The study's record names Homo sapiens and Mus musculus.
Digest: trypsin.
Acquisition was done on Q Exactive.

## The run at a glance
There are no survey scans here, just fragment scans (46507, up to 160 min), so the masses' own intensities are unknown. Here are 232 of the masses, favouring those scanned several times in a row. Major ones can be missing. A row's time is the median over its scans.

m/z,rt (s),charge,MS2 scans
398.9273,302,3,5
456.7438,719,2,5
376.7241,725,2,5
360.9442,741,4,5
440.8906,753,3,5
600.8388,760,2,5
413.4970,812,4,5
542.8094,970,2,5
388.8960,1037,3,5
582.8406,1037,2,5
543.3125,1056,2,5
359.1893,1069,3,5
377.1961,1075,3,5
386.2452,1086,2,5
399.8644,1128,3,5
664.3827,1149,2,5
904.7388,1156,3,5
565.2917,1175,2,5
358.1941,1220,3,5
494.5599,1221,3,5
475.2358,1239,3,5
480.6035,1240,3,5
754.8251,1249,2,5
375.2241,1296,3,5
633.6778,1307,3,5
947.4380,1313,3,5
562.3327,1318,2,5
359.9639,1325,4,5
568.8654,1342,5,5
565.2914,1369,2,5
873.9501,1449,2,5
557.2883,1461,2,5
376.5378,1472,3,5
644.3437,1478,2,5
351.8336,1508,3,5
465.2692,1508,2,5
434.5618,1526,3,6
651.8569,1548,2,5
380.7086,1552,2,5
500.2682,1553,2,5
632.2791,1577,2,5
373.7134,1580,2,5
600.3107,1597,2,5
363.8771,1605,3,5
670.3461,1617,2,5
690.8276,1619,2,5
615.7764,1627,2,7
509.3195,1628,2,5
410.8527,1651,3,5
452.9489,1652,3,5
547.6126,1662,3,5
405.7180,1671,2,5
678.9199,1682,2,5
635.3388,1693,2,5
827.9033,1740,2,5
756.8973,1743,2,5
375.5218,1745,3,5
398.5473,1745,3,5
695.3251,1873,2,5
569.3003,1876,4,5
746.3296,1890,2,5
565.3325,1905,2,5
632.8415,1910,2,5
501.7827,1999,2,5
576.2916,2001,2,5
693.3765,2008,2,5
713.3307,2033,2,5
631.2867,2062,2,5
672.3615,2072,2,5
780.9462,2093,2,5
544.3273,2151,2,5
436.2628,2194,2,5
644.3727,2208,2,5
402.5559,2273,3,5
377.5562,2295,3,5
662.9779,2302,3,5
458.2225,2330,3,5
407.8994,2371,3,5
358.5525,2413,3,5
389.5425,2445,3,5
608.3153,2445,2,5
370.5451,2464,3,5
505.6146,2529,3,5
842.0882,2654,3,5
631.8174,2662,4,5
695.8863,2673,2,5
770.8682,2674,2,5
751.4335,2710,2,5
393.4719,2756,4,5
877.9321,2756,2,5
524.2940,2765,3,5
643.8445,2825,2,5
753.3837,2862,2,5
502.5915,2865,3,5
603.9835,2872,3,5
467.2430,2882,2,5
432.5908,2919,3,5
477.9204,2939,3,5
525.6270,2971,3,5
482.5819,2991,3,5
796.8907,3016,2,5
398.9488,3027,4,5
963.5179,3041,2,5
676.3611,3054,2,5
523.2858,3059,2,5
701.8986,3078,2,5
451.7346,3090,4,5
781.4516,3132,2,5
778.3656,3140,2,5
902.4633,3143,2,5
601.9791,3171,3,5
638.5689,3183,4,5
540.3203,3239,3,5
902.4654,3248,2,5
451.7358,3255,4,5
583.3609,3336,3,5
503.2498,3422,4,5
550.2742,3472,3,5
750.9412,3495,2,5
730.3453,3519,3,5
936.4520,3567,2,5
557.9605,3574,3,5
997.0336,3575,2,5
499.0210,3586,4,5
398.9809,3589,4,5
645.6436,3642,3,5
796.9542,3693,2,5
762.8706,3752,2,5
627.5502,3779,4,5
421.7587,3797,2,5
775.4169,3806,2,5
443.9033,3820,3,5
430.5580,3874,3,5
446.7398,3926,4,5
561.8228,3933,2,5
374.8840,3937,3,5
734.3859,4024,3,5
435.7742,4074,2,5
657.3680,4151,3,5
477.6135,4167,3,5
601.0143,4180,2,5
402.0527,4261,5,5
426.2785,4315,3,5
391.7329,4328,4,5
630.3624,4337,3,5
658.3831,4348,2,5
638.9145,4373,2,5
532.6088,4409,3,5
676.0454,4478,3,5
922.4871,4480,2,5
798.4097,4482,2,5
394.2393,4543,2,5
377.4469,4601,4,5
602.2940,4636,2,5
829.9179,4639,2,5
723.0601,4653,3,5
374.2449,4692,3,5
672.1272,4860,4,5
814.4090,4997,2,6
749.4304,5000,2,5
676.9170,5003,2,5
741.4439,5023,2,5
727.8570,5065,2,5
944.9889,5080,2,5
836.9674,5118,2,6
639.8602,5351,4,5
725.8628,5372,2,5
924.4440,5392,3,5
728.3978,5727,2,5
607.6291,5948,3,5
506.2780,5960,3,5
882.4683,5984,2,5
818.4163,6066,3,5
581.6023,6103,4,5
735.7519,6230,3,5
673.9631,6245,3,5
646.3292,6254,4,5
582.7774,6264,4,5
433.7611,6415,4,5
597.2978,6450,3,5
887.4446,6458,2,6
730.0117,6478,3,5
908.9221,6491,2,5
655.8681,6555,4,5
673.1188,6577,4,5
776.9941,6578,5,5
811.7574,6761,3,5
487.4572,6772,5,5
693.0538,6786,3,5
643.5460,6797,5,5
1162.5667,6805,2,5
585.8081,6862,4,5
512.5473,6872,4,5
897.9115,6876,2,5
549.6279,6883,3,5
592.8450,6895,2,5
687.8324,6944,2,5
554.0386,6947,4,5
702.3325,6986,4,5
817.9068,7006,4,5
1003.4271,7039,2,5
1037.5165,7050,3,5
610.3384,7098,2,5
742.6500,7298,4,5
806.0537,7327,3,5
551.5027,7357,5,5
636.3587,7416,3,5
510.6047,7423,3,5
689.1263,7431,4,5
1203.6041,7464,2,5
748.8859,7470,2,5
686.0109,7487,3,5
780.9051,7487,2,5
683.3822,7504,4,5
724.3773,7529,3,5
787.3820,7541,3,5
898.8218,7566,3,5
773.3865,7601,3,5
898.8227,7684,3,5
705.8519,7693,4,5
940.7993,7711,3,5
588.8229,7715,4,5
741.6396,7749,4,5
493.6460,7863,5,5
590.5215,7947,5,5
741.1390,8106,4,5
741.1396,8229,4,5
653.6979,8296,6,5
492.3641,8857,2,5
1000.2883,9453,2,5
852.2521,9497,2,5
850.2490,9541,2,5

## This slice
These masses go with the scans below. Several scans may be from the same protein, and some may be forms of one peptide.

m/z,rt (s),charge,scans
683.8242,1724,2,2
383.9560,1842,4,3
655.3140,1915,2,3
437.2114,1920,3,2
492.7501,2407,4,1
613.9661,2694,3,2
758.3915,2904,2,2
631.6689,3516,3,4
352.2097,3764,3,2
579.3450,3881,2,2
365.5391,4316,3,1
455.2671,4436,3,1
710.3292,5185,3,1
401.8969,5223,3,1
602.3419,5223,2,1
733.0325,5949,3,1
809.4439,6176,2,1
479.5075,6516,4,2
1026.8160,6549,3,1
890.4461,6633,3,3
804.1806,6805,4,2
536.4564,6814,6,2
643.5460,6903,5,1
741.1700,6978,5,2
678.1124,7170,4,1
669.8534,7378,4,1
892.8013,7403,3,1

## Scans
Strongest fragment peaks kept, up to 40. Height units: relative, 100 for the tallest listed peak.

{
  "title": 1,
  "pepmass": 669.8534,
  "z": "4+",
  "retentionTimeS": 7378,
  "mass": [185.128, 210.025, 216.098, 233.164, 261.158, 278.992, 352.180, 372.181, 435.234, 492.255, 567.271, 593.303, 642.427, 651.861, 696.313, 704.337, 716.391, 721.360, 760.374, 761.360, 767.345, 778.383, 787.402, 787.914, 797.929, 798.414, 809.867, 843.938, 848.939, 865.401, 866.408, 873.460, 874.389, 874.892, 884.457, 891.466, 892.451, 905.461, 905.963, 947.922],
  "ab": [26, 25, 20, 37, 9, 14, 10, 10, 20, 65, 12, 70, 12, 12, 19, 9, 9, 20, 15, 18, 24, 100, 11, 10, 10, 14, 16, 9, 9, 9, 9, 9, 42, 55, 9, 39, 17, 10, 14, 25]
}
Peak identities: y7 778.38 | y5 593.30 | y4 492.26 | y8 891.47 | b2 185.13 | y6 721.36 | internal SQ 216.10 | y3 435.23 | y7-NH3 761.36 | y7-H2O 760.37 | y6-H2O^2 352.18 | b17-H2O^2 884.46 | y8-H2O 873.46 | y6-NH3 704.34
Sequence: ALSQGVESVKKEIDDSVLGQTGPYR (fairly confident, 90%)
From: Mitochondrial import inner membrane translocase subunit TIM44 (TIMM44, O43615)
Likely interfering peptide: HAMNLEAVNTYEGTHDIHALILGR (4+), giving b5 567.27 | y6 642.43 | b6 696.31 | b7 767.35

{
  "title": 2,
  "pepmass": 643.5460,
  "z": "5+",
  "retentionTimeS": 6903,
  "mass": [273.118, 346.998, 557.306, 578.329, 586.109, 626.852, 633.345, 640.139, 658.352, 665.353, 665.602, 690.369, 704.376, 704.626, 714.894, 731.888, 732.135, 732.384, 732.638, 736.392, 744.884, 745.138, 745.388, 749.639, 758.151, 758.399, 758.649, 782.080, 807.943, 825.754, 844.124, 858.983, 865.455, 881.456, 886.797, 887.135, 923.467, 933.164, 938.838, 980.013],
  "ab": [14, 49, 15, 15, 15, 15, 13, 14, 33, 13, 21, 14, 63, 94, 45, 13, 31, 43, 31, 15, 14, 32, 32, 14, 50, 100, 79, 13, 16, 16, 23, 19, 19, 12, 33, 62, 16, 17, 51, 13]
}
Peak identities: b25^3 13C 887.14 | b26^3 938.84 | y12^2 714.89 | b25^3 886.80 | y11^2 658.35 | y15^2 865.46 | y14^2 807.94 | y9-NH3^2 557.31 | p-NH3^5 640.14
Sequence: ALSQGVESVKKEIDDSVLGQTGPYRRPQR (tentative, 60%)
From: Mitochondrial import inner membrane translocase subunit TIM44 (TIMM44, O43615), if the peptide is right

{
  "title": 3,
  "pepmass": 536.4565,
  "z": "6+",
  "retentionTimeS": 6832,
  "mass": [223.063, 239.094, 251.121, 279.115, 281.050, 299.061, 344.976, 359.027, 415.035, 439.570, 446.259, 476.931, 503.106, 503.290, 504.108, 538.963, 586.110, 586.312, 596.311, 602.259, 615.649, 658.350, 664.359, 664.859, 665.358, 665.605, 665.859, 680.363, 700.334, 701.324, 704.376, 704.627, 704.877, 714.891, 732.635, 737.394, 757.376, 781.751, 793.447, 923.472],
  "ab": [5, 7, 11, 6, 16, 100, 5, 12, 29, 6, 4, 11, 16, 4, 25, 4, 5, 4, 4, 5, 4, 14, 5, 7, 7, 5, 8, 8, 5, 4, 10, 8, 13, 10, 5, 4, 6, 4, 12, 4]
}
Peak identities: y11^2 658.35 | y12^3 476.93 | y12^2 714.89 | y16^3 615.65 | y14^3 538.96 | y20^3 781.75
Sequence: ALSQGVESVKKEIDDSVLGQTGPYRRPQR (tentative, 60%)
From: Mitochondrial import inner membrane translocase subunit TIM44 (TIMM44, O43615), if the peptide is right

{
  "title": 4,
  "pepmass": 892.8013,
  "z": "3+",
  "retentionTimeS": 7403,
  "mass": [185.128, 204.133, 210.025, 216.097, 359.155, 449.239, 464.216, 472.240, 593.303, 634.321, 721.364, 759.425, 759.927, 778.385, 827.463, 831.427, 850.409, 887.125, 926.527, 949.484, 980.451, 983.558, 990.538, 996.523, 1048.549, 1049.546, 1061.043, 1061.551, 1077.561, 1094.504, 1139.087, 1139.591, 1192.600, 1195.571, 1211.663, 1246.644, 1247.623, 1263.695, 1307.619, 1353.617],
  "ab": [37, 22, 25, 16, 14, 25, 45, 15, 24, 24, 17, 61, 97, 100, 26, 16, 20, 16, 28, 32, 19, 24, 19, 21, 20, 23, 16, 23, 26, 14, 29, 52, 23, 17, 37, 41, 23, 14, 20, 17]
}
The same neutral mass as scan 1, at another charge and at about the same time. The peaks in common include scan 1's b2, y5, y6 and y7.
Peak identities: y7 778.39 | y21^2 13C 1139.59 | y23^2 1246.64 | b2 185.13 | y21^2 1139.09 | y10 1077.56 | y5 593.30 | y19^2 13C 1061.55 | y11 1192.60 | y18^2 996.52 | y12 1307.62 | y9 990.54 | y6 721.36 | y23^3 831.43 | p-NH3^3 887.13 | y19^2 1061.04
Sequence: ALSQGVESVKKEIDDSVLGQTGPYR (fairly confident, 90%)
From: Mitochondrial import inner membrane translocase subunit TIM44 (TIMM44, O43615)

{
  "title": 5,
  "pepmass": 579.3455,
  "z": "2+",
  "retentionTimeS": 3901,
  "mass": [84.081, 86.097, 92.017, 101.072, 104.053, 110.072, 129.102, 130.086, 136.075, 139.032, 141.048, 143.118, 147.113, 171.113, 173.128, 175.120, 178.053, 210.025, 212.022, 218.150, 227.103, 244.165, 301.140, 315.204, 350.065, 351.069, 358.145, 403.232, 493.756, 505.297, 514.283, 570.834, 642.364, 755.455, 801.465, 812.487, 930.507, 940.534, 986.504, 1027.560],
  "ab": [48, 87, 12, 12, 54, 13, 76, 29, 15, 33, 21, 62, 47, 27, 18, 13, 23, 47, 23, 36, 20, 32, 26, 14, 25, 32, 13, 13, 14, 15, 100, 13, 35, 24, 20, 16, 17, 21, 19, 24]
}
Peak identities: L/I immonium 86.10 | y1-H2O 129.10 | M immonium 104.05 | K-NH3 immonium 84.08 | y1 147.11 | y2 218.15 | b5 642.36 | y1-NH3 130.09 | b6 755.46 | b8 940.53 | b7 812.49 | y6^2 315.20 | p-NH3^2 570.83 | y4 403.23 | Q immonium 101.07
Sequence: MLRQIIGQAK (leaning, 70%); MLRQILGQAK (doubtful, 25%)
The sequence fits with Ile and with Leu.
From: Cytochrome c oxidase subunit NDUFA4 (NDUFA4, O00483)

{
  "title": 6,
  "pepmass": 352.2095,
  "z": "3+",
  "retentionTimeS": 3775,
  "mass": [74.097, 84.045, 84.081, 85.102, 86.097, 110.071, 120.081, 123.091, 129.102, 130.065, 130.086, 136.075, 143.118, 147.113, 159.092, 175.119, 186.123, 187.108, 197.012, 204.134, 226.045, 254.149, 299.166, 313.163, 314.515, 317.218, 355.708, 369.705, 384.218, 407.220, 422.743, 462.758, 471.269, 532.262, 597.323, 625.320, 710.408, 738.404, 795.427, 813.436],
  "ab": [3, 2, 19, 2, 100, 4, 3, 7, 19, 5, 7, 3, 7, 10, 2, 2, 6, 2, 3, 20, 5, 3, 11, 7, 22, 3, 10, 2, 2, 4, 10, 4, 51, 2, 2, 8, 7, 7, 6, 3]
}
Peak identities: L/I immonium 86.10 | y8^2 471.27 | y8^3 314.52 | y2 204.13 | y1-H2O 129.10 | K-NH3 immonium 84.08 | y1 147.11 | y7^2 422.74 | internal PGRQW 625.32 | b6 738.40 | y1-NH3 130.09 | a6 710.41 | y2-H2O 186.12 | y8-NH3^2 462.76 | y3 317.22 | b6^2 369.71 | y2-NH3 187.11 | W immonium 159.09 | Q-NH3 immonium 84.05
Sequence: IPGRQWIGK (confident, 99%)
From: Large ribosomal subunit protein mL63 (MRPL57, Q9BQC6)

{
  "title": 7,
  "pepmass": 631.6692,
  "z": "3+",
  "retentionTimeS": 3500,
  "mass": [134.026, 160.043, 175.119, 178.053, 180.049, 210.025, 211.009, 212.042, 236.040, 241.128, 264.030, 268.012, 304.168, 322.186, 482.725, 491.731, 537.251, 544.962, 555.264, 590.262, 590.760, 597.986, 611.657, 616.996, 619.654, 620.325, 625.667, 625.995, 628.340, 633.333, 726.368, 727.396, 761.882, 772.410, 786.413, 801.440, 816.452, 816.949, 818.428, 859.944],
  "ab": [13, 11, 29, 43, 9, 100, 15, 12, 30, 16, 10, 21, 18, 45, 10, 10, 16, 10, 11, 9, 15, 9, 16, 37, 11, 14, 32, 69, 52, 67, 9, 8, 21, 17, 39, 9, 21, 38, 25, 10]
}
Peak identities: p-NH3^3 626.00 | y11^2 633.33 | b6 628.34 | y2 322.19 | b15^2 786.41 | p-H2O^3 625.67 | y1 175.12 | y15^2 818.43 | y14^2 761.88 | y4^2 304.17 | b2-NH3 241.13 | y8-NH3^2 482.73 | b16^2 859.94 | y13^2 726.37 | y16^3 597.99
Sequence: TRLAADVGKSGTEREFR (confident, 99%)
From: ADP/ATP translocase 3 (SLC25A6, P12236)

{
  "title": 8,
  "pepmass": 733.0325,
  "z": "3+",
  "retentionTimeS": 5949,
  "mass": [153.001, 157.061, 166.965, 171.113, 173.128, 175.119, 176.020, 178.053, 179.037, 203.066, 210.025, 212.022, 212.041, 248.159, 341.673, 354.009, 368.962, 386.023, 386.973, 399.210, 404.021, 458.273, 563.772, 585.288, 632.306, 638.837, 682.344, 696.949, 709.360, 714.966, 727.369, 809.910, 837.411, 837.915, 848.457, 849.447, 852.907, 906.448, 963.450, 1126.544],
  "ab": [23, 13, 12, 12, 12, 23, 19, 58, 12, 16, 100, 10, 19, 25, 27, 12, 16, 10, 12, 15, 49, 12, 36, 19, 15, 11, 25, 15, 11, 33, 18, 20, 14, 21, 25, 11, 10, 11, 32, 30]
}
Peak identities: y8 848.46 | y2 248.16 | y15^2 13C 837.92 | y15^2 837.41 | b2 171.11 | b7 709.36 | b16^2 852.91
Sequence: AVTNHSVYC[Carbamidomethyl]STKGALDMLTK with an M+1 precursor (fairly confident, 90%)
From: L-xylulose reductase (DCXR, Q7Z4W1)

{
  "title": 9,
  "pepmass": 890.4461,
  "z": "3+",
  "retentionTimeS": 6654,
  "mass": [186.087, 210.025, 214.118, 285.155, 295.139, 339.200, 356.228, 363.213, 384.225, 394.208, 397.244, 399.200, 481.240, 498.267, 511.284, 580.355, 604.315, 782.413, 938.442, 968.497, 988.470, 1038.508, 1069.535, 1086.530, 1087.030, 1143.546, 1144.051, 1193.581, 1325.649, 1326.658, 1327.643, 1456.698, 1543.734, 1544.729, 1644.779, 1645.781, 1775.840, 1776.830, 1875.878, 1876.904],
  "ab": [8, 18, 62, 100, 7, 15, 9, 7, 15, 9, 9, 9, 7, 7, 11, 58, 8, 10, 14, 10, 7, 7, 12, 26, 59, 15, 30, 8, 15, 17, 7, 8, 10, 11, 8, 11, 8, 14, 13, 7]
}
Peak identities: b3 285.16 | b2 214.12 | y20^2 13C 1087.03 | y5 580.36 | y21^2 13C 1144.05 | y20^2 1086.53 | b13-H2O 1326.66 | y21^2 1143.55 | y12 1325.65 | b4 384.23 | y16 13C 1776.83 | y9 1069.54 | y14 13C 1544.73 | y15 13C 1645.78 | y14 1543.73 | y8 968.50 | y7 782.41 | a4 356.23 | internal NAVN 399.20 | internal PTVV 397.24 | internal NA 186.09 | y15 1644.78 | y16 1775.84 | y13 1456.70 | internal PHK 363.21 | b5 498.27 | b5-NH3 481.24 | b13-NH3 1327.64
Sequence: VNAVNPTVVMTSMGQATWSDPHKAK (confident, 99%)
From: L-xylulose reductase (DCXR, Q7Z4W1)

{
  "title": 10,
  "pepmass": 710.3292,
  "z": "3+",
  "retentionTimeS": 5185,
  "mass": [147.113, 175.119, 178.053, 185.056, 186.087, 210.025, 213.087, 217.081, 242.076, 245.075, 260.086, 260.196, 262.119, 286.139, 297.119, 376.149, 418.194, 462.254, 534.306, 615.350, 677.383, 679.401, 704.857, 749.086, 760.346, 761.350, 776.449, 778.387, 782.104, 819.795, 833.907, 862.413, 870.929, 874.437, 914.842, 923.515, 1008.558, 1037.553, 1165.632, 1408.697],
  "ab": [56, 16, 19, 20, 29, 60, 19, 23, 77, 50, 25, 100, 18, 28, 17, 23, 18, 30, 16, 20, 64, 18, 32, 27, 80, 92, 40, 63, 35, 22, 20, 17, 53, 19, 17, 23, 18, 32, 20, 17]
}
Peak identities: y2 260.20 | b3-H2O 242.08 | y6 677.38 | y13^2 778.39 | y1 147.11 | y15^2 870.93 | internal DE 245.08 | y7 776.45 | y9 1037.55 | y12^2 704.86 | y4 462.25 | internal GQ 186.09 | b3 260.09 | y8 923.52 | internal DE-CO 217.08 | y14-NH3^2 833.91 | y10 1165.63 | internal FN 262.12 | internal SKSD 418.19 | y15-NH3^2 862.41 | y12 1408.70
Sequence: GSDEGQFNEQNFVSKSDIK (confident, 99%)
From: 3-oxoacyl-[acyl-carrier-protein] synthase, mitochondrial (OXSM, Q9NWU1)

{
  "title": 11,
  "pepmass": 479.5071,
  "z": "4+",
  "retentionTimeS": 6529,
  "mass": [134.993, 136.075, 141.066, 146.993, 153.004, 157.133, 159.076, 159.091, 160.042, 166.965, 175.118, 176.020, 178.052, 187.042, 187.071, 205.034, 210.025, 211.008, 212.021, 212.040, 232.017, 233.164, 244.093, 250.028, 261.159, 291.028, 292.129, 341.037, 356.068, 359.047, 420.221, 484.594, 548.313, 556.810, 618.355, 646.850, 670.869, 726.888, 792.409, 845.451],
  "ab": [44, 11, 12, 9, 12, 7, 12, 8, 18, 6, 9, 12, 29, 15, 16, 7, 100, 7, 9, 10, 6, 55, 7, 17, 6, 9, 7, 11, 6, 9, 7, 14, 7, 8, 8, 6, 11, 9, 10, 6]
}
Peak identities: a2 233.16 | y11^2 670.87 | y13^2 792.41 | y9^2 556.81 | W immonium 159.09 | y4 548.31 | y3 420.22 | y2 292.13 | y7-NH3 845.45 | b2 261.16
Sequence: FIADQLDHLNVTKKWS (fairly confident, 90%)
From: Large ribosomal subunit protein mL63 (MRPL57, Q9BQC6)

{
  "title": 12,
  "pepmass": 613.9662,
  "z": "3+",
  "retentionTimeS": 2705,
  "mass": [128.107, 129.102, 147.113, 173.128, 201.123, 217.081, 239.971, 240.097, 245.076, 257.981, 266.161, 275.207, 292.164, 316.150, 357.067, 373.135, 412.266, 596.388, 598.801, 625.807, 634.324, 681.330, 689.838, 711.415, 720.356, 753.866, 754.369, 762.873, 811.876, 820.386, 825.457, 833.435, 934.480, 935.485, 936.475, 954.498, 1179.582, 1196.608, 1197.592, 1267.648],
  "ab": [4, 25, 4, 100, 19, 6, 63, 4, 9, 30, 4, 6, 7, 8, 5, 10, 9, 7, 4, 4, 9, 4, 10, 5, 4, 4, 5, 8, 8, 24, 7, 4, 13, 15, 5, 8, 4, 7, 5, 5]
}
Peak identities: a2 173.13 | y1-H2O 129.10 | y14^2 820.39 | b2 201.12 | internal DEQ 373.14 | y12-NH3^2 689.84 | internal DE 245.08 | y3 412.27 | y11^2 634.32 | y8 954.50 | y14-NH3^2 811.88 | y13^2 762.87 | b3 316.15 | y7 825.46 | y10 1196.61 | y5 596.39 | y2 275.21 | internal DE-CO 217.08 | y11 1267.65 | y6 711.42 | y13-H2O^2 13C 754.37 | y10^2 598.80 | y1 147.11 | y11-NH3^2 625.81 | internal HK 266.16 | y10-NH3 1179.58 | y13-H2O^2 753.87
Sequence: SLDEQANQENDALHKK (confident, 99%)
From: GTP-binding protein 10 (GTPBP10, A4D1E9)

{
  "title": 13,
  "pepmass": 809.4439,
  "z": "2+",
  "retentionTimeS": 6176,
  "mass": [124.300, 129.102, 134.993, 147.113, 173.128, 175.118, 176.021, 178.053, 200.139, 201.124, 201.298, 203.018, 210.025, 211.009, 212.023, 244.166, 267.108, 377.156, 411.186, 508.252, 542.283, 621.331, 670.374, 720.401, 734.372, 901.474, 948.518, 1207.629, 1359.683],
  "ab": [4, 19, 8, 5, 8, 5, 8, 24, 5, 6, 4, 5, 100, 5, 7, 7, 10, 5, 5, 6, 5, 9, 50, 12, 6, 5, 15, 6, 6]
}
Peak identities: y6 670.37 | y1-H2O 129.10 | b8 948.52 | b6 720.40 | b2 267.11 | b5 621.33 | b4 508.25 | b3-H2O 377.16 | y1 147.11 | internal DPPT 411.19
Sequence: HEQILVLDPPTDLK (fairly confident, 90%)
From: Vesicle-associated membrane protein-associated protein A (VAPA, Q9P0L0)

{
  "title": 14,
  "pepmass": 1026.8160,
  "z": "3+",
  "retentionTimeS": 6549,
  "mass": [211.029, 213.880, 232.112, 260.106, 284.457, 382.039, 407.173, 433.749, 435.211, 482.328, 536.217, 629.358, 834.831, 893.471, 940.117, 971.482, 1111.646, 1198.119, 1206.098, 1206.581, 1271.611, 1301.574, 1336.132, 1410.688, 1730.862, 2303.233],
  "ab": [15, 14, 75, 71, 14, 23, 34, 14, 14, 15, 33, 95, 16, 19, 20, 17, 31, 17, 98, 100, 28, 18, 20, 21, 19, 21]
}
Peak identities: y22^2 1206.10 | y6 629.36 | a2 232.11 | b2 260.11 | b3 407.17 | b4 536.22 | y11 1111.65 | y23^2 1271.61 | y24^2 1336.13 | y25^3 940.12
Sequence: C[Carbamidomethyl]VFEMPNENDKLNDMEPSKAVPLNASK with an M+1 precursor (tentative, 60%)
From: Vesicle-associated membrane protein-associated protein A (VAPA, Q9P0L0), if the peptide is right

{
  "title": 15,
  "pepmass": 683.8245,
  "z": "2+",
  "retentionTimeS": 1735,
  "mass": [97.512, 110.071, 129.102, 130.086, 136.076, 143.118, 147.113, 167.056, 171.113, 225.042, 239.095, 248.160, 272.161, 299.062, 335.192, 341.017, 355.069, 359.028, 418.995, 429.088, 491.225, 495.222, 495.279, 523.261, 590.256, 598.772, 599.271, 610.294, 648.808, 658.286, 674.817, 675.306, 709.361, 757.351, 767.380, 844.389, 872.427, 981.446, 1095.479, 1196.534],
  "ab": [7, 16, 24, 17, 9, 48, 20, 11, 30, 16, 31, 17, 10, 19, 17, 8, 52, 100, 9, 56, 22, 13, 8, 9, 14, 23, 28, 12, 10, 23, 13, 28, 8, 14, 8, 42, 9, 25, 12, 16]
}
Peak identities: a2 143.12 | y7 844.39 | b2 171.11 | y10^2 13C 599.27 | p-NH3^2 675.31 | y8 981.45 | y1-H2O 129.10 | y10^2 598.77 | y5 658.29 | y8^2 491.23 | y1 147.11 | y3 335.19 | y2 248.16 | y1-NH3 130.09 | y10 1196.53 | H immonium 110.07 | y10-NH3^2 590.26 | y6 757.35 | p-H2O^2 674.82 | y4 495.22 | y9 1095.48 | b6 610.29 | b3 272.16 | b5 523.26 | b8 872.43 | Y immonium 136.08 | b7 709.36
Sequence: AVTNHSVYC[Carbamidomethyl]STK (confident, 99%)
From: L-xylulose reductase (DCXR, Q7Z4W1)

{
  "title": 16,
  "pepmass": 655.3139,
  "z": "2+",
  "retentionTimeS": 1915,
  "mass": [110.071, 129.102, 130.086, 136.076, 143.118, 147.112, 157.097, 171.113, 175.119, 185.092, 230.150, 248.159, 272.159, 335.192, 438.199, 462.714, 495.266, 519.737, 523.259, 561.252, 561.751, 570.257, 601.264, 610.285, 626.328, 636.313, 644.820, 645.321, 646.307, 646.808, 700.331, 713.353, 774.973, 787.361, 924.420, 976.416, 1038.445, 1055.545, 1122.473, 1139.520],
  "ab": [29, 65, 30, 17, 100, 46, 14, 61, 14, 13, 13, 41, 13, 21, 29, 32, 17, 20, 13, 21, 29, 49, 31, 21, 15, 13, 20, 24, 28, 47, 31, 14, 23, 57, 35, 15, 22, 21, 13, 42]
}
Relative to scan 15, the neutral mass is about 57.02 Da lighter. The peaks in common include scan 15's b2, b3, b5, b6, y1, y2 and y3. Moved by the same mass: scan 15's y4 to 438.20, y5 to 601.26, y6 to 700.33, y7 to 787.36, y8 to 924.42.
Peak identities: a2 143.12 | y1-H2O 129.10 | b2 171.11 | y7 787.36 | y10^2 570.26 | p-NH3^2 646.81 | y1 147.11 | y10 1139.52 | y2 248.16 | y8 924.42 | y8^2 462.71 | y5 601.26 | y6 700.33 | y1-NH3 130.09 | y4 438.20 | H immonium 110.07 | y10-NH3^2 561.75 | p-H2O^2 646.31 | y3 335.19 | b6 610.29 | y10-H2O^2 561.25 | y9^2 519.74 | a5 495.27 | Y immonium 136.08 | b3 272.16 | b5 523.26 | y2-H2O 230.15 | y10-NH3 1122.47
Sequence: AVTNHSVYCSTK (confident, 99%)
From: L-xylulose reductase (DCXR, Q7Z4W1)

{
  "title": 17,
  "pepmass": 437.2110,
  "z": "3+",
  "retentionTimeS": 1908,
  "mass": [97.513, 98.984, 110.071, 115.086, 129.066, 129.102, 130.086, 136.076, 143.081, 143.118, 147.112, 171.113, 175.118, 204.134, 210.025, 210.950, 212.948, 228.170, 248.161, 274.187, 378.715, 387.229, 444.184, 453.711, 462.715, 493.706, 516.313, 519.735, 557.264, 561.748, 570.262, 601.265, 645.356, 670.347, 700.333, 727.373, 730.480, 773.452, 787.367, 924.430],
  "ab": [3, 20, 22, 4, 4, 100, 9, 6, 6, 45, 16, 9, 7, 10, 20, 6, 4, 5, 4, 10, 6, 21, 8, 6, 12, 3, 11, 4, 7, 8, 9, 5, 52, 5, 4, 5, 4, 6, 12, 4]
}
Same neutral mass as scan 16, in a different charge state and at about the same time. Recurring here: that scan's y2, y5, y6, y7, y8, y8^2, y9^2 and y10^2.
Peak identities: y1-H2O 129.10 | a2 143.12 | H immonium 110.07 | y1 147.11 | y8^2 462.72 | y7 787.37 | b2 171.11 | y10^2 570.26 | y1-NH3 130.09 | y10-NH3^2 561.75 | y8-H2O^2 453.71 | Y immonium 136.08 | y5 601.27 | y6 700.33 | y9^2 519.74 | y8 924.43 | y2 248.16
Sequence: AVTNHSVYCSTK (confident, 99%)
From: L-xylulose reductase (DCXR, Q7Z4W1)

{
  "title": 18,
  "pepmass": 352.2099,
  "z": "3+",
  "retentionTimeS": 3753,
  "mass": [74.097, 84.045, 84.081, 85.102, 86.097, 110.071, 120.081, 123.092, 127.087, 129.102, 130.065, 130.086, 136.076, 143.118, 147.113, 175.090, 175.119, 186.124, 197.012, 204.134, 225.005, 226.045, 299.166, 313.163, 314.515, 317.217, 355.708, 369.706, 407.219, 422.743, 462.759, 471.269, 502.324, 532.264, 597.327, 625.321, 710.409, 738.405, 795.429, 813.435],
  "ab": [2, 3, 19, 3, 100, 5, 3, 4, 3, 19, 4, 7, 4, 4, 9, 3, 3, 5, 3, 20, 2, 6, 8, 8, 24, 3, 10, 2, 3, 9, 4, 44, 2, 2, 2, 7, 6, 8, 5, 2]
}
Same precursor as scan 6 and at about the same time. The peaks in common include scan 6's b6, b6^2, y1, y2, y3, y7^2, y8^2 and y8^3.
Peak identities: L/I immonium 86.10 | y8^2 471.27 | y8^3 314.52 | y2 204.13 | K-NH3 immonium 84.08 | y1-H2O 129.10 | y1 147.11 | y7^2 422.74 | b6 738.41 | y1-NH3 130.09 | internal PGRQW 625.32 | a6 710.41 | y2-H2O 186.12 | y8-NH3^2 462.76 | y3 317.22 | Q-NH3 immonium 84.05 | b6^2 369.71
Sequence: IPGRQWIGK (confident, 99%)
From: Large ribosomal subunit protein mL63 (MRPL57, Q9BQC6)

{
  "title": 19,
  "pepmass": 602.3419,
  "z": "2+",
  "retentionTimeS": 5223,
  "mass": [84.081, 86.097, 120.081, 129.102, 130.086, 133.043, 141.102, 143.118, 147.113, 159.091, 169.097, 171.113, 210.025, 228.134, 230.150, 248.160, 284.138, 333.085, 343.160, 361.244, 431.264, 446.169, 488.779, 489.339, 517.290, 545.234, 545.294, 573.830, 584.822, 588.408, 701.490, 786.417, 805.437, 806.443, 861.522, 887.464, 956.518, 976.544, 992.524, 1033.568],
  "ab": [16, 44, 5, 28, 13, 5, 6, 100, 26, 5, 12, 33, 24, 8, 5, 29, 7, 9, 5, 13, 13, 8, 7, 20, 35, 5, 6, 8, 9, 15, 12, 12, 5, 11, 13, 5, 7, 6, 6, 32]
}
Peak identities: a2 143.12 | L/I immonium 86.10 | y9^2 517.29 | b2 171.11 | y9 1033.57 | y2 248.16 | y1-H2O 129.10 | y1 147.11 | y4 489.34 | K-NH3 immonium 84.08 | y5 588.41 | y1-NH3 130.09 | y3 361.24 | y7 861.52 | y7^2 431.26 | y6 701.49 | internal GDC[Carbamidomethyl] 333.09 | b3 228.13 | y10^2 573.83 | internal LGDC[Carbamidomethyl] 446.17 | y8^2 488.78 | b9 956.52 | y8 976.54 | b4 343.16 | y2-H2O 230.15 | C(cam) immonium 133.04
Sequence: GLGDC[Carbamidomethyl]LVKITK (confident, 99%)
From: ADP/ATP translocase 3 (SLC25A6, P12236)

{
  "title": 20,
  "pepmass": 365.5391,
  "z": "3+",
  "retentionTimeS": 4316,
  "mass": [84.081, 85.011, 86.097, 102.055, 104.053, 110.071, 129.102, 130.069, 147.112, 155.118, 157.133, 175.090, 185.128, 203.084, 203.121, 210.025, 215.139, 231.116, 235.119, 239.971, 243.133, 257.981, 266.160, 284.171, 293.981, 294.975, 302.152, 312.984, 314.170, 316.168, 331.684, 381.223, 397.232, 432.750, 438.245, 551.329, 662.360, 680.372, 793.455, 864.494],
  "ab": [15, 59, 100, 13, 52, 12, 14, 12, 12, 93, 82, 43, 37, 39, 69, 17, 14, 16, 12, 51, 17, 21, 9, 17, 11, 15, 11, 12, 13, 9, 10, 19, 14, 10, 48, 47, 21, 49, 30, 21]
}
Peak identities: L/I immonium 86.10 | internal AL-CO 157.13 | a2 203.12 | M immonium 104.05 | y6 680.37 | y4 438.25 | y5 551.33 | internal MA-CO 175.09 | internal MA 203.08 | internal AL 185.13 | y7 793.46 | y6-H2O 662.36 | y8 864.49 | y3 381.22 | internal LE 243.13 | y2 284.17 | b2 231.12 | K-NH3 immonium 84.08 | y1-H2O 129.10 | internal LE-CO 215.14 | y7^2 397.23 | internal ALE 314.17 | E immonium 102.06 | H immonium 110.07 | internal PH 235.12 | y1 147.11 | b3 302.15 | y8^2 432.75 | y6-H2O^2 331.68 | y2-H2O 266.16 | internal MAL 316.17
Sequence: VMALELGPHK (confident, 99%)
From: L-xylulose reductase (DCXR, Q7Z4W1)

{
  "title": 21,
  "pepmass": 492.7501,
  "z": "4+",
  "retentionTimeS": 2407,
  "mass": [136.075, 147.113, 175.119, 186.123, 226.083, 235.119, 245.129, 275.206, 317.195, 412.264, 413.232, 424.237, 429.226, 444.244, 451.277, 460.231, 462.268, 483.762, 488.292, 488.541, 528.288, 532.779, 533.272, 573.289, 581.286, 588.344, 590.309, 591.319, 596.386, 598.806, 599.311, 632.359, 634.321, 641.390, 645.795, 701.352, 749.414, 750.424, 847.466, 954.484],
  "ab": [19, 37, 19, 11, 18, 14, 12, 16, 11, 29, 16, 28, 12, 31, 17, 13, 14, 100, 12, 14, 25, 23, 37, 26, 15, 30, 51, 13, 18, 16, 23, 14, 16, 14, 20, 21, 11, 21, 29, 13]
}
Compared with scan 12, the neutral mass is about 128.09 Da heavier. The peaks in common include that scan's y1, y2, y3, y5, y8, y10^2 and y11^2. Moved by the same mass: scan 12's b3 to 444.24 (b4 here).
Peak identities: y1 147.11 | y9-NH3^2 533.27 | b4 444.24 | y3 412.26 | b5 573.29 | y9-H2O^2 532.78 | y10^2 13C 599.31 | b6 701.35 | y5 596.39 | y2 275.21 | y7^2 413.23 | y10^2 598.81 | y11^2 634.32 | y8 954.48
Sequence: KSLDEQANQENDALHKK (confident, 99%)
From: GTP-binding protein 10 (GTPBP10, A4D1E9)

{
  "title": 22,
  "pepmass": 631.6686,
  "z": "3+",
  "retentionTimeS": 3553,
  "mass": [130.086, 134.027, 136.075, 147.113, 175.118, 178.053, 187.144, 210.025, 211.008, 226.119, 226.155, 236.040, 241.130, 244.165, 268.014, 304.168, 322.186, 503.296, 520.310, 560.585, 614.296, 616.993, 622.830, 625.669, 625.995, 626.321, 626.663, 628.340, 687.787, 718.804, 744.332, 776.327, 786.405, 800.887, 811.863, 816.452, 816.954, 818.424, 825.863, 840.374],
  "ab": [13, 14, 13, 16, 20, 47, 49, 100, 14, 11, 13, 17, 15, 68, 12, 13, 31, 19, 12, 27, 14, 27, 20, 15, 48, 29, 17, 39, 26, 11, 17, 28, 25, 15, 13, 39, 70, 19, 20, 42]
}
Same precursor as scan 7. The peaks in common include scan 7's b6, b15^2, y1, y2, y4^2 and y15^2.
Peak identities: p-NH3^3 626.00 | b6 628.34 | y2 322.19 | b15^2 786.41 | y1 175.12 | y15^2 818.42 | b2-NH3 241.13 | p-H2O^3 625.67 | y4^2 304.17 | y3^2 226.12
Sequence: TRLAADVGKSGTEREFR (fairly confident, 90%)
From: ADP/ATP translocase 3 (SLC25A6, P12236)

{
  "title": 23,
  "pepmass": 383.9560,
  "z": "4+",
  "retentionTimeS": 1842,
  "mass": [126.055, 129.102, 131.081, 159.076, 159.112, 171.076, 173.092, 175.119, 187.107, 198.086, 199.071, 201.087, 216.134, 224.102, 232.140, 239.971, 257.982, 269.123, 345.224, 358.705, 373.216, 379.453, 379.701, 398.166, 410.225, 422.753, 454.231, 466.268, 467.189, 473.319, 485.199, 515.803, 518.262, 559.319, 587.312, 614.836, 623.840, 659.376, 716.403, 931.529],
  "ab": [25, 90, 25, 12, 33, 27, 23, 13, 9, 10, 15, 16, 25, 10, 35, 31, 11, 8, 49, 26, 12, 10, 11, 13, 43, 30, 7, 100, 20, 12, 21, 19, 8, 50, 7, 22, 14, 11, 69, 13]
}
Peak identities: y9^2 466.27 | y7 716.40 | y11^2 559.32 | y3 345.22 | y2 232.14 | internal SV-CO 159.11 | y8^2 422.75 | y7^2 358.71 | internal SK 216.13 | internal SA-CO 131.08 | internal AE-CO 173.09 | y12-H2O^2 614.84 | b5-H2O 485.20 | y10^2 515.80 | internal AE 201.09 | b2-NH3 199.07 | y12^2 623.84 | y9 931.53 | y1 175.12 | b4-H2O 398.17 | y4 473.32 | internal SA 159.08 | y11^3 373.22 | p-NH3^4 379.70 | y6 659.38 | b2-H2O 198.09 | p-H2O^4 379.45 | internal SV 187.11 | b3-H2O 269.12
Sequence: QSAESVSKGGEKLGR (confident, 99%)
From: Mitochondrial import inner membrane translocase subunit TIM44 (TIMM44, O43615)

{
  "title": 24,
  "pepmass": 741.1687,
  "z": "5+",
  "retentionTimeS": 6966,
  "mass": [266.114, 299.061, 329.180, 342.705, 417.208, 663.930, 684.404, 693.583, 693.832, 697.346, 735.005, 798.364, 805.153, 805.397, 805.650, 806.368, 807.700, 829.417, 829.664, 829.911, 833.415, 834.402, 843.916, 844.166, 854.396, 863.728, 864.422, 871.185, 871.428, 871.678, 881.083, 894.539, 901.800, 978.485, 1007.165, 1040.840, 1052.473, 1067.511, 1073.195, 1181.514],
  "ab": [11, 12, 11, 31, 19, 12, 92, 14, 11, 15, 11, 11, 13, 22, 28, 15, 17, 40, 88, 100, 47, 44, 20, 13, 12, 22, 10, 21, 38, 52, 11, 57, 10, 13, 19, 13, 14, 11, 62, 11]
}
Peak identities: y6 684.40 | y8 894.54 | y6^2 342.71
Sequence: TEQGPPSSEYIFERESKYGAHNYHPLPVALER (tentative, 60%)
From: Ornithine aminotransferase, mitochondrial (Oat, P29758, Mus musculus), if the peptide is right

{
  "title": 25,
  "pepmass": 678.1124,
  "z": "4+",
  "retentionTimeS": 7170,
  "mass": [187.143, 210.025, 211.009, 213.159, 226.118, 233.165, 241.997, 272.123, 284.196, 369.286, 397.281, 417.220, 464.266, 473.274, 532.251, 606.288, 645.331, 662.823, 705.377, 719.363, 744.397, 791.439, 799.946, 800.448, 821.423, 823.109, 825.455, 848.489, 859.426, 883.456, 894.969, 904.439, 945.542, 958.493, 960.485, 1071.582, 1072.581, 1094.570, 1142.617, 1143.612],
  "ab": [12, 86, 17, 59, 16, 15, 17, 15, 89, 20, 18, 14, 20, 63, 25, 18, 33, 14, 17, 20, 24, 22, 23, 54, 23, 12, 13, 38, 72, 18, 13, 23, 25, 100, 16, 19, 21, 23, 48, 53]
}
Peak identities: y8^2 473.27 | y7 848.49 | y8 945.54 | b14^2 719.36 | y8-H2O^2 464.27 | b3 272.12 | b13^2 662.82
Sequence: [Acetyl]-ASASGAMAKHEQILVLDPPTDLKFK (fairly confident, 85%); ASASGAMAK[Acetyl]HEQILVLDPPTDLKFK (doubtful, 5%)
Localization is not certain.
From: Vesicle-associated membrane protein-associated protein A (VAPA, Q9P0L0)

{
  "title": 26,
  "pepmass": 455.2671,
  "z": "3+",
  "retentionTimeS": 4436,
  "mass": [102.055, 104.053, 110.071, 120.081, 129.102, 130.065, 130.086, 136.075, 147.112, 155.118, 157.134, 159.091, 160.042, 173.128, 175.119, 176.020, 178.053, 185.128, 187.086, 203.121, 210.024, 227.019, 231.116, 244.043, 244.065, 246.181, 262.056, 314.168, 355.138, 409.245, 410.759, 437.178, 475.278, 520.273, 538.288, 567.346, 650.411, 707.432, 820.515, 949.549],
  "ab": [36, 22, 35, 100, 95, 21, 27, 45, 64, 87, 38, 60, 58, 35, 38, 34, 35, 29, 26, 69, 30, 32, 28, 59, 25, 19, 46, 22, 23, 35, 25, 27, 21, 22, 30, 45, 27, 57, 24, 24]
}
Compared with scan 20, this peptide measures about 269.18 Da heavier. Shared peaks include that scan's b2. Moved by the same mass, divided by the ion's charge: that scan's y3 to 650.41 (y5 here), y4 to 707.43 (y6 here), y5 to 820.52 (y7 here), y6 to 949.55 (y8 here), y8^2 to 567.35 (y10^2 here).
Peak identities: a2 203.12 | y6 707.43 | y10^2 567.35 | y1 175.12 | E immonium 102.06 | H immonium 110.07 | b2 231.12 | y5 650.41 | y7^2 410.76 | y7 820.52 | y8 949.55 | M immonium 104.05 | internal ALE 314.17 | y8^2 475.28
Sequence: VMALELGPHKIR (confident, 99%)
From: L-xylulose reductase (DCXR, Q7Z4W1)

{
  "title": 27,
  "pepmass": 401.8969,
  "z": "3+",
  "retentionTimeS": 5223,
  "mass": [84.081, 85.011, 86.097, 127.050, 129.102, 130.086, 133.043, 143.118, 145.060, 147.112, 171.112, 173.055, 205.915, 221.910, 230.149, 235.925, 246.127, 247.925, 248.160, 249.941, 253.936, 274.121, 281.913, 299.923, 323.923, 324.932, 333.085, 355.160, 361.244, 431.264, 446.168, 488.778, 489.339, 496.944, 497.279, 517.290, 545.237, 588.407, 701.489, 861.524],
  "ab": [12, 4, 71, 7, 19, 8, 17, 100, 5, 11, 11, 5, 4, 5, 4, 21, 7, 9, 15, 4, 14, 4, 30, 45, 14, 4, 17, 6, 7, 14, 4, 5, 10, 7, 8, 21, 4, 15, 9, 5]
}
The same neutral mass as scan 19, in a different charge state and at about the same time. Recurring here: that scan's y3, y4, y5, y6, y7, y7^2, y8^2 and y9^2.
Peak identities: a2 143.12 | L/I immonium 86.10 | y9^2 517.29 | y1-H2O 129.10 | C(cam) immonium 133.04 | internal GDC[Carbamidomethyl] 333.09 | y5 588.41 | y2 248.16 | y7^2 431.26 | K-NH3 immonium 84.08 | b2 171.11 | y1 147.11 | y4 489.34 | y6 701.49 | y1-NH3 130.09 | y3 361.24 | internal C[Carbamidomethyl]L-CO 246.13 | y8^2 488.78 | internal GD 173.06 | internal GD-CO 145.06 | y7 861.52 | internal LGDC[Carbamidomethyl] 446.17 | y2-H2O 230.15 | internal C[Carbamidomethyl]L 274.12
Sequence: GLGDC[Carbamidomethyl]LVKITK (confident, 99%)
From: ADP/ATP translocase 3 (SLC25A6, P12236)

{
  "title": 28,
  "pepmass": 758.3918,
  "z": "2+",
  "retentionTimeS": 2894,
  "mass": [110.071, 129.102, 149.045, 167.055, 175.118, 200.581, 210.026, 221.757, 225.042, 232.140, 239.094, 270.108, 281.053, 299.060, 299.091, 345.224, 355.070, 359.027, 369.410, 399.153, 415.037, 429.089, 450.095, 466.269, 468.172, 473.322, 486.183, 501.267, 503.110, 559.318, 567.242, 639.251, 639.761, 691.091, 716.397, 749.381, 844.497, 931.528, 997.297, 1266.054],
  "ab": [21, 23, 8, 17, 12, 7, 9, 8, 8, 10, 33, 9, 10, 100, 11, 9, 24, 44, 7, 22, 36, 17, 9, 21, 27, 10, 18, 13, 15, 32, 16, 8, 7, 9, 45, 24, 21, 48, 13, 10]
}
Against scan 23, this peptide measures about 17.03 Da lighter. Shared peaks include scan 23's y1, y2, y3, y4, y7, y9, y9^2 and y11^2.
Peak identities: y9 931.53 | y7 716.40 | y11^2 559.32 | b5-H2O 468.17 | p-H2O^2 749.38 | b4 399.15 | y8 844.50 | y9^2 466.27 | b5 486.18 | b6-H2O 567.24 | y1 175.12 | y4 473.32 | y2 232.14 | y3 345.22 | b3 270.11
Sequence: [Gln->pyro-Glu]-QSAESVSKGGEKLGR (confident, 99%)
From: Mitochondrial import inner membrane translocase subunit TIM44 (TIMM44, O43615)

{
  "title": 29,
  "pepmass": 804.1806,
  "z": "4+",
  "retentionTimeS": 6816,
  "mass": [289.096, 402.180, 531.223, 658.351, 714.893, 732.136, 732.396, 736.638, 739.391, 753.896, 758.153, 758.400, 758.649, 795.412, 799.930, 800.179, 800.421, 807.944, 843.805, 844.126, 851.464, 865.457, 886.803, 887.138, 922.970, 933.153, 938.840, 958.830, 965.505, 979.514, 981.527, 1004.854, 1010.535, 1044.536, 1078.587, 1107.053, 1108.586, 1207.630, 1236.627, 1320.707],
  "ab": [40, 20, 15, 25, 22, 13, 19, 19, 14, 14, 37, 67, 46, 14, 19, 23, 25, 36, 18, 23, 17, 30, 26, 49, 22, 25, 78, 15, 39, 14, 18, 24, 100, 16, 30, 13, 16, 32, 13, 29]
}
Peak identities: y27^3 1010.54 | b26^3 938.84 | y27^4 13C 758.40 | b25^3 13C 887.14 | y27^4 13C2 758.65 | y27^4 758.15 | y14^2 807.94 | y15^2 865.46 | b25-H2O^2 1320.71 | b25^3 886.80 | y11^2 658.35 | b15^2 800.42 | p-NH3^4 13C 800.18 | y12^2 714.89 | y16^2 922.97 | p-NH3^4 799.93 | y26^3 981.53 | y22^3 843.81 | y17^2 979.51
Sequence: ALSQGVESVKKEIDDSVLGQTGPYRRPQR (fairly confident, 90%)
From: Mitochondrial import inner membrane translocase subunit TIM44 (TIMM44, O43615)

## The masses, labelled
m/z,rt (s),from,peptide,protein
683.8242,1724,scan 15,AVTNHSVYC[Carbamidomethyl]STK,DCXR
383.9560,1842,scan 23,QSAESVSKGGEKLGR,TIMM44
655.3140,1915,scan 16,AVTNHSVYCSTK,DCXR
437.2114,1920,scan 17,AVTNHSVYCSTK,DCXR
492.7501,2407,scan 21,KSLDEQANQENDALHKK,GTPBP10
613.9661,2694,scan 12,SLDEQANQENDALHKK,GTPBP10
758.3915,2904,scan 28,[Gln->pyro-Glu]-QSAESVSKGGEKLGR,TIMM44
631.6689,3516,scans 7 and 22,TRLAADVGKSGTEREFR,SLC25A6
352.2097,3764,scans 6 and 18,IPGRQWIGK,MRPL57
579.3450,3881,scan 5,MLRQIIGQAK (I or L uncertain),NDUFA4
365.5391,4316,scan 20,VMALELGPHK,DCXR
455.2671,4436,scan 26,VMALELGPHKIR,DCXR
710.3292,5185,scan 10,GSDEGQFNEQNFVSKSDIK,OXSM
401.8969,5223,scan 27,GLGDC[Carbamidomethyl]LVKITK,SLC25A6
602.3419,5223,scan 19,GLGDC[Carbamidomethyl]LVKITK,SLC25A6
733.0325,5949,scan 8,AVTNHSVYC[Carbamidomethyl]STKGALDMLTK with an M+1 precursor,DCXR
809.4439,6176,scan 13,HEQILVLDPPTDLK,VAPA
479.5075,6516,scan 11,FIADQLDHLNVTKKWS,MRPL57
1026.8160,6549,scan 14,C[Carbamidomethyl]VFEMPNENDKLNDMEPSKAVPLNASK with an M+1 precursor (uncertain),"VAPA, if the peptide is right"
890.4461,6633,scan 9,VNAVNPTVVMTSMGQATWSDPHKAK,DCXR
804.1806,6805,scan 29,ALSQGVESVKKEIDDSVLGQTGPYRRPQR,TIMM44
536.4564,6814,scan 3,ALSQGVESVKKEIDDSVLGQTGPYRRPQR (uncertain),"TIMM44, if the peptide is right"
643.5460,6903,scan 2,ALSQGVESVKKEIDDSVLGQTGPYRRPQR (uncertain),"TIMM44, if the peptide is right"
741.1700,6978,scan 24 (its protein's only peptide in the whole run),TEQGPPSSEYIFERESKYGAHNYHPLPVALER (uncertain),"Oat, if the peptide is right (rests on one peptide)"
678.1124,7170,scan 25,[Acetyl]-ASASGAMAKHEQILVLDPPTDLKFK (site uncertain),VAPA
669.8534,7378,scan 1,ALSQGVESVKKEIDDSVLGQTGPYR,TIMM44
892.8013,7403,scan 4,ALSQGVESVKKEIDDSVLGQTGPYR,TIMM44

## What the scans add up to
- Scans 1, 4, 23, 28 and 29: 3 peptides of Mitochondrial import inner membrane translocase subunit TIM44 (TIMM44, O43615). These scans cover residues 158-172 and 178-206 of its 452 residues. Scans 2 and 3 may belong here too.
- Scans 6, 11 and 18: 2 peptides of Large ribosomal subunit protein mL63 (MRPL57, Q9BQC6). These scans cover residues 12-20 and 87-102 of its 102 residues.
- Scans 7, 19, 22 and 27: 2 peptides of ADP/ATP translocase 3 (SLC25A6, P12236). These scans cover residues 139-166 of its 298 residues.
- Scans 8, 9, 15, 16, 17, 20 and 26: 5 peptides of L-xylulose reductase (DCXR, Q7Z4W1). These scans cover residues 142-198 of its 244 residues.
- Scans 12 and 21: 2 peptides of GTP-binding protein 10 (GTPBP10, A4D1E9). These scans cover residues 341-357 of its 387 residues.
- Scans 13 and 25: 2 peptides of Vesicle-associated membrane protein-associated protein A (VAPA, Q9P0L0). These scans cover residues 2-26 of its 249 residues. Scan 14 may belong here too.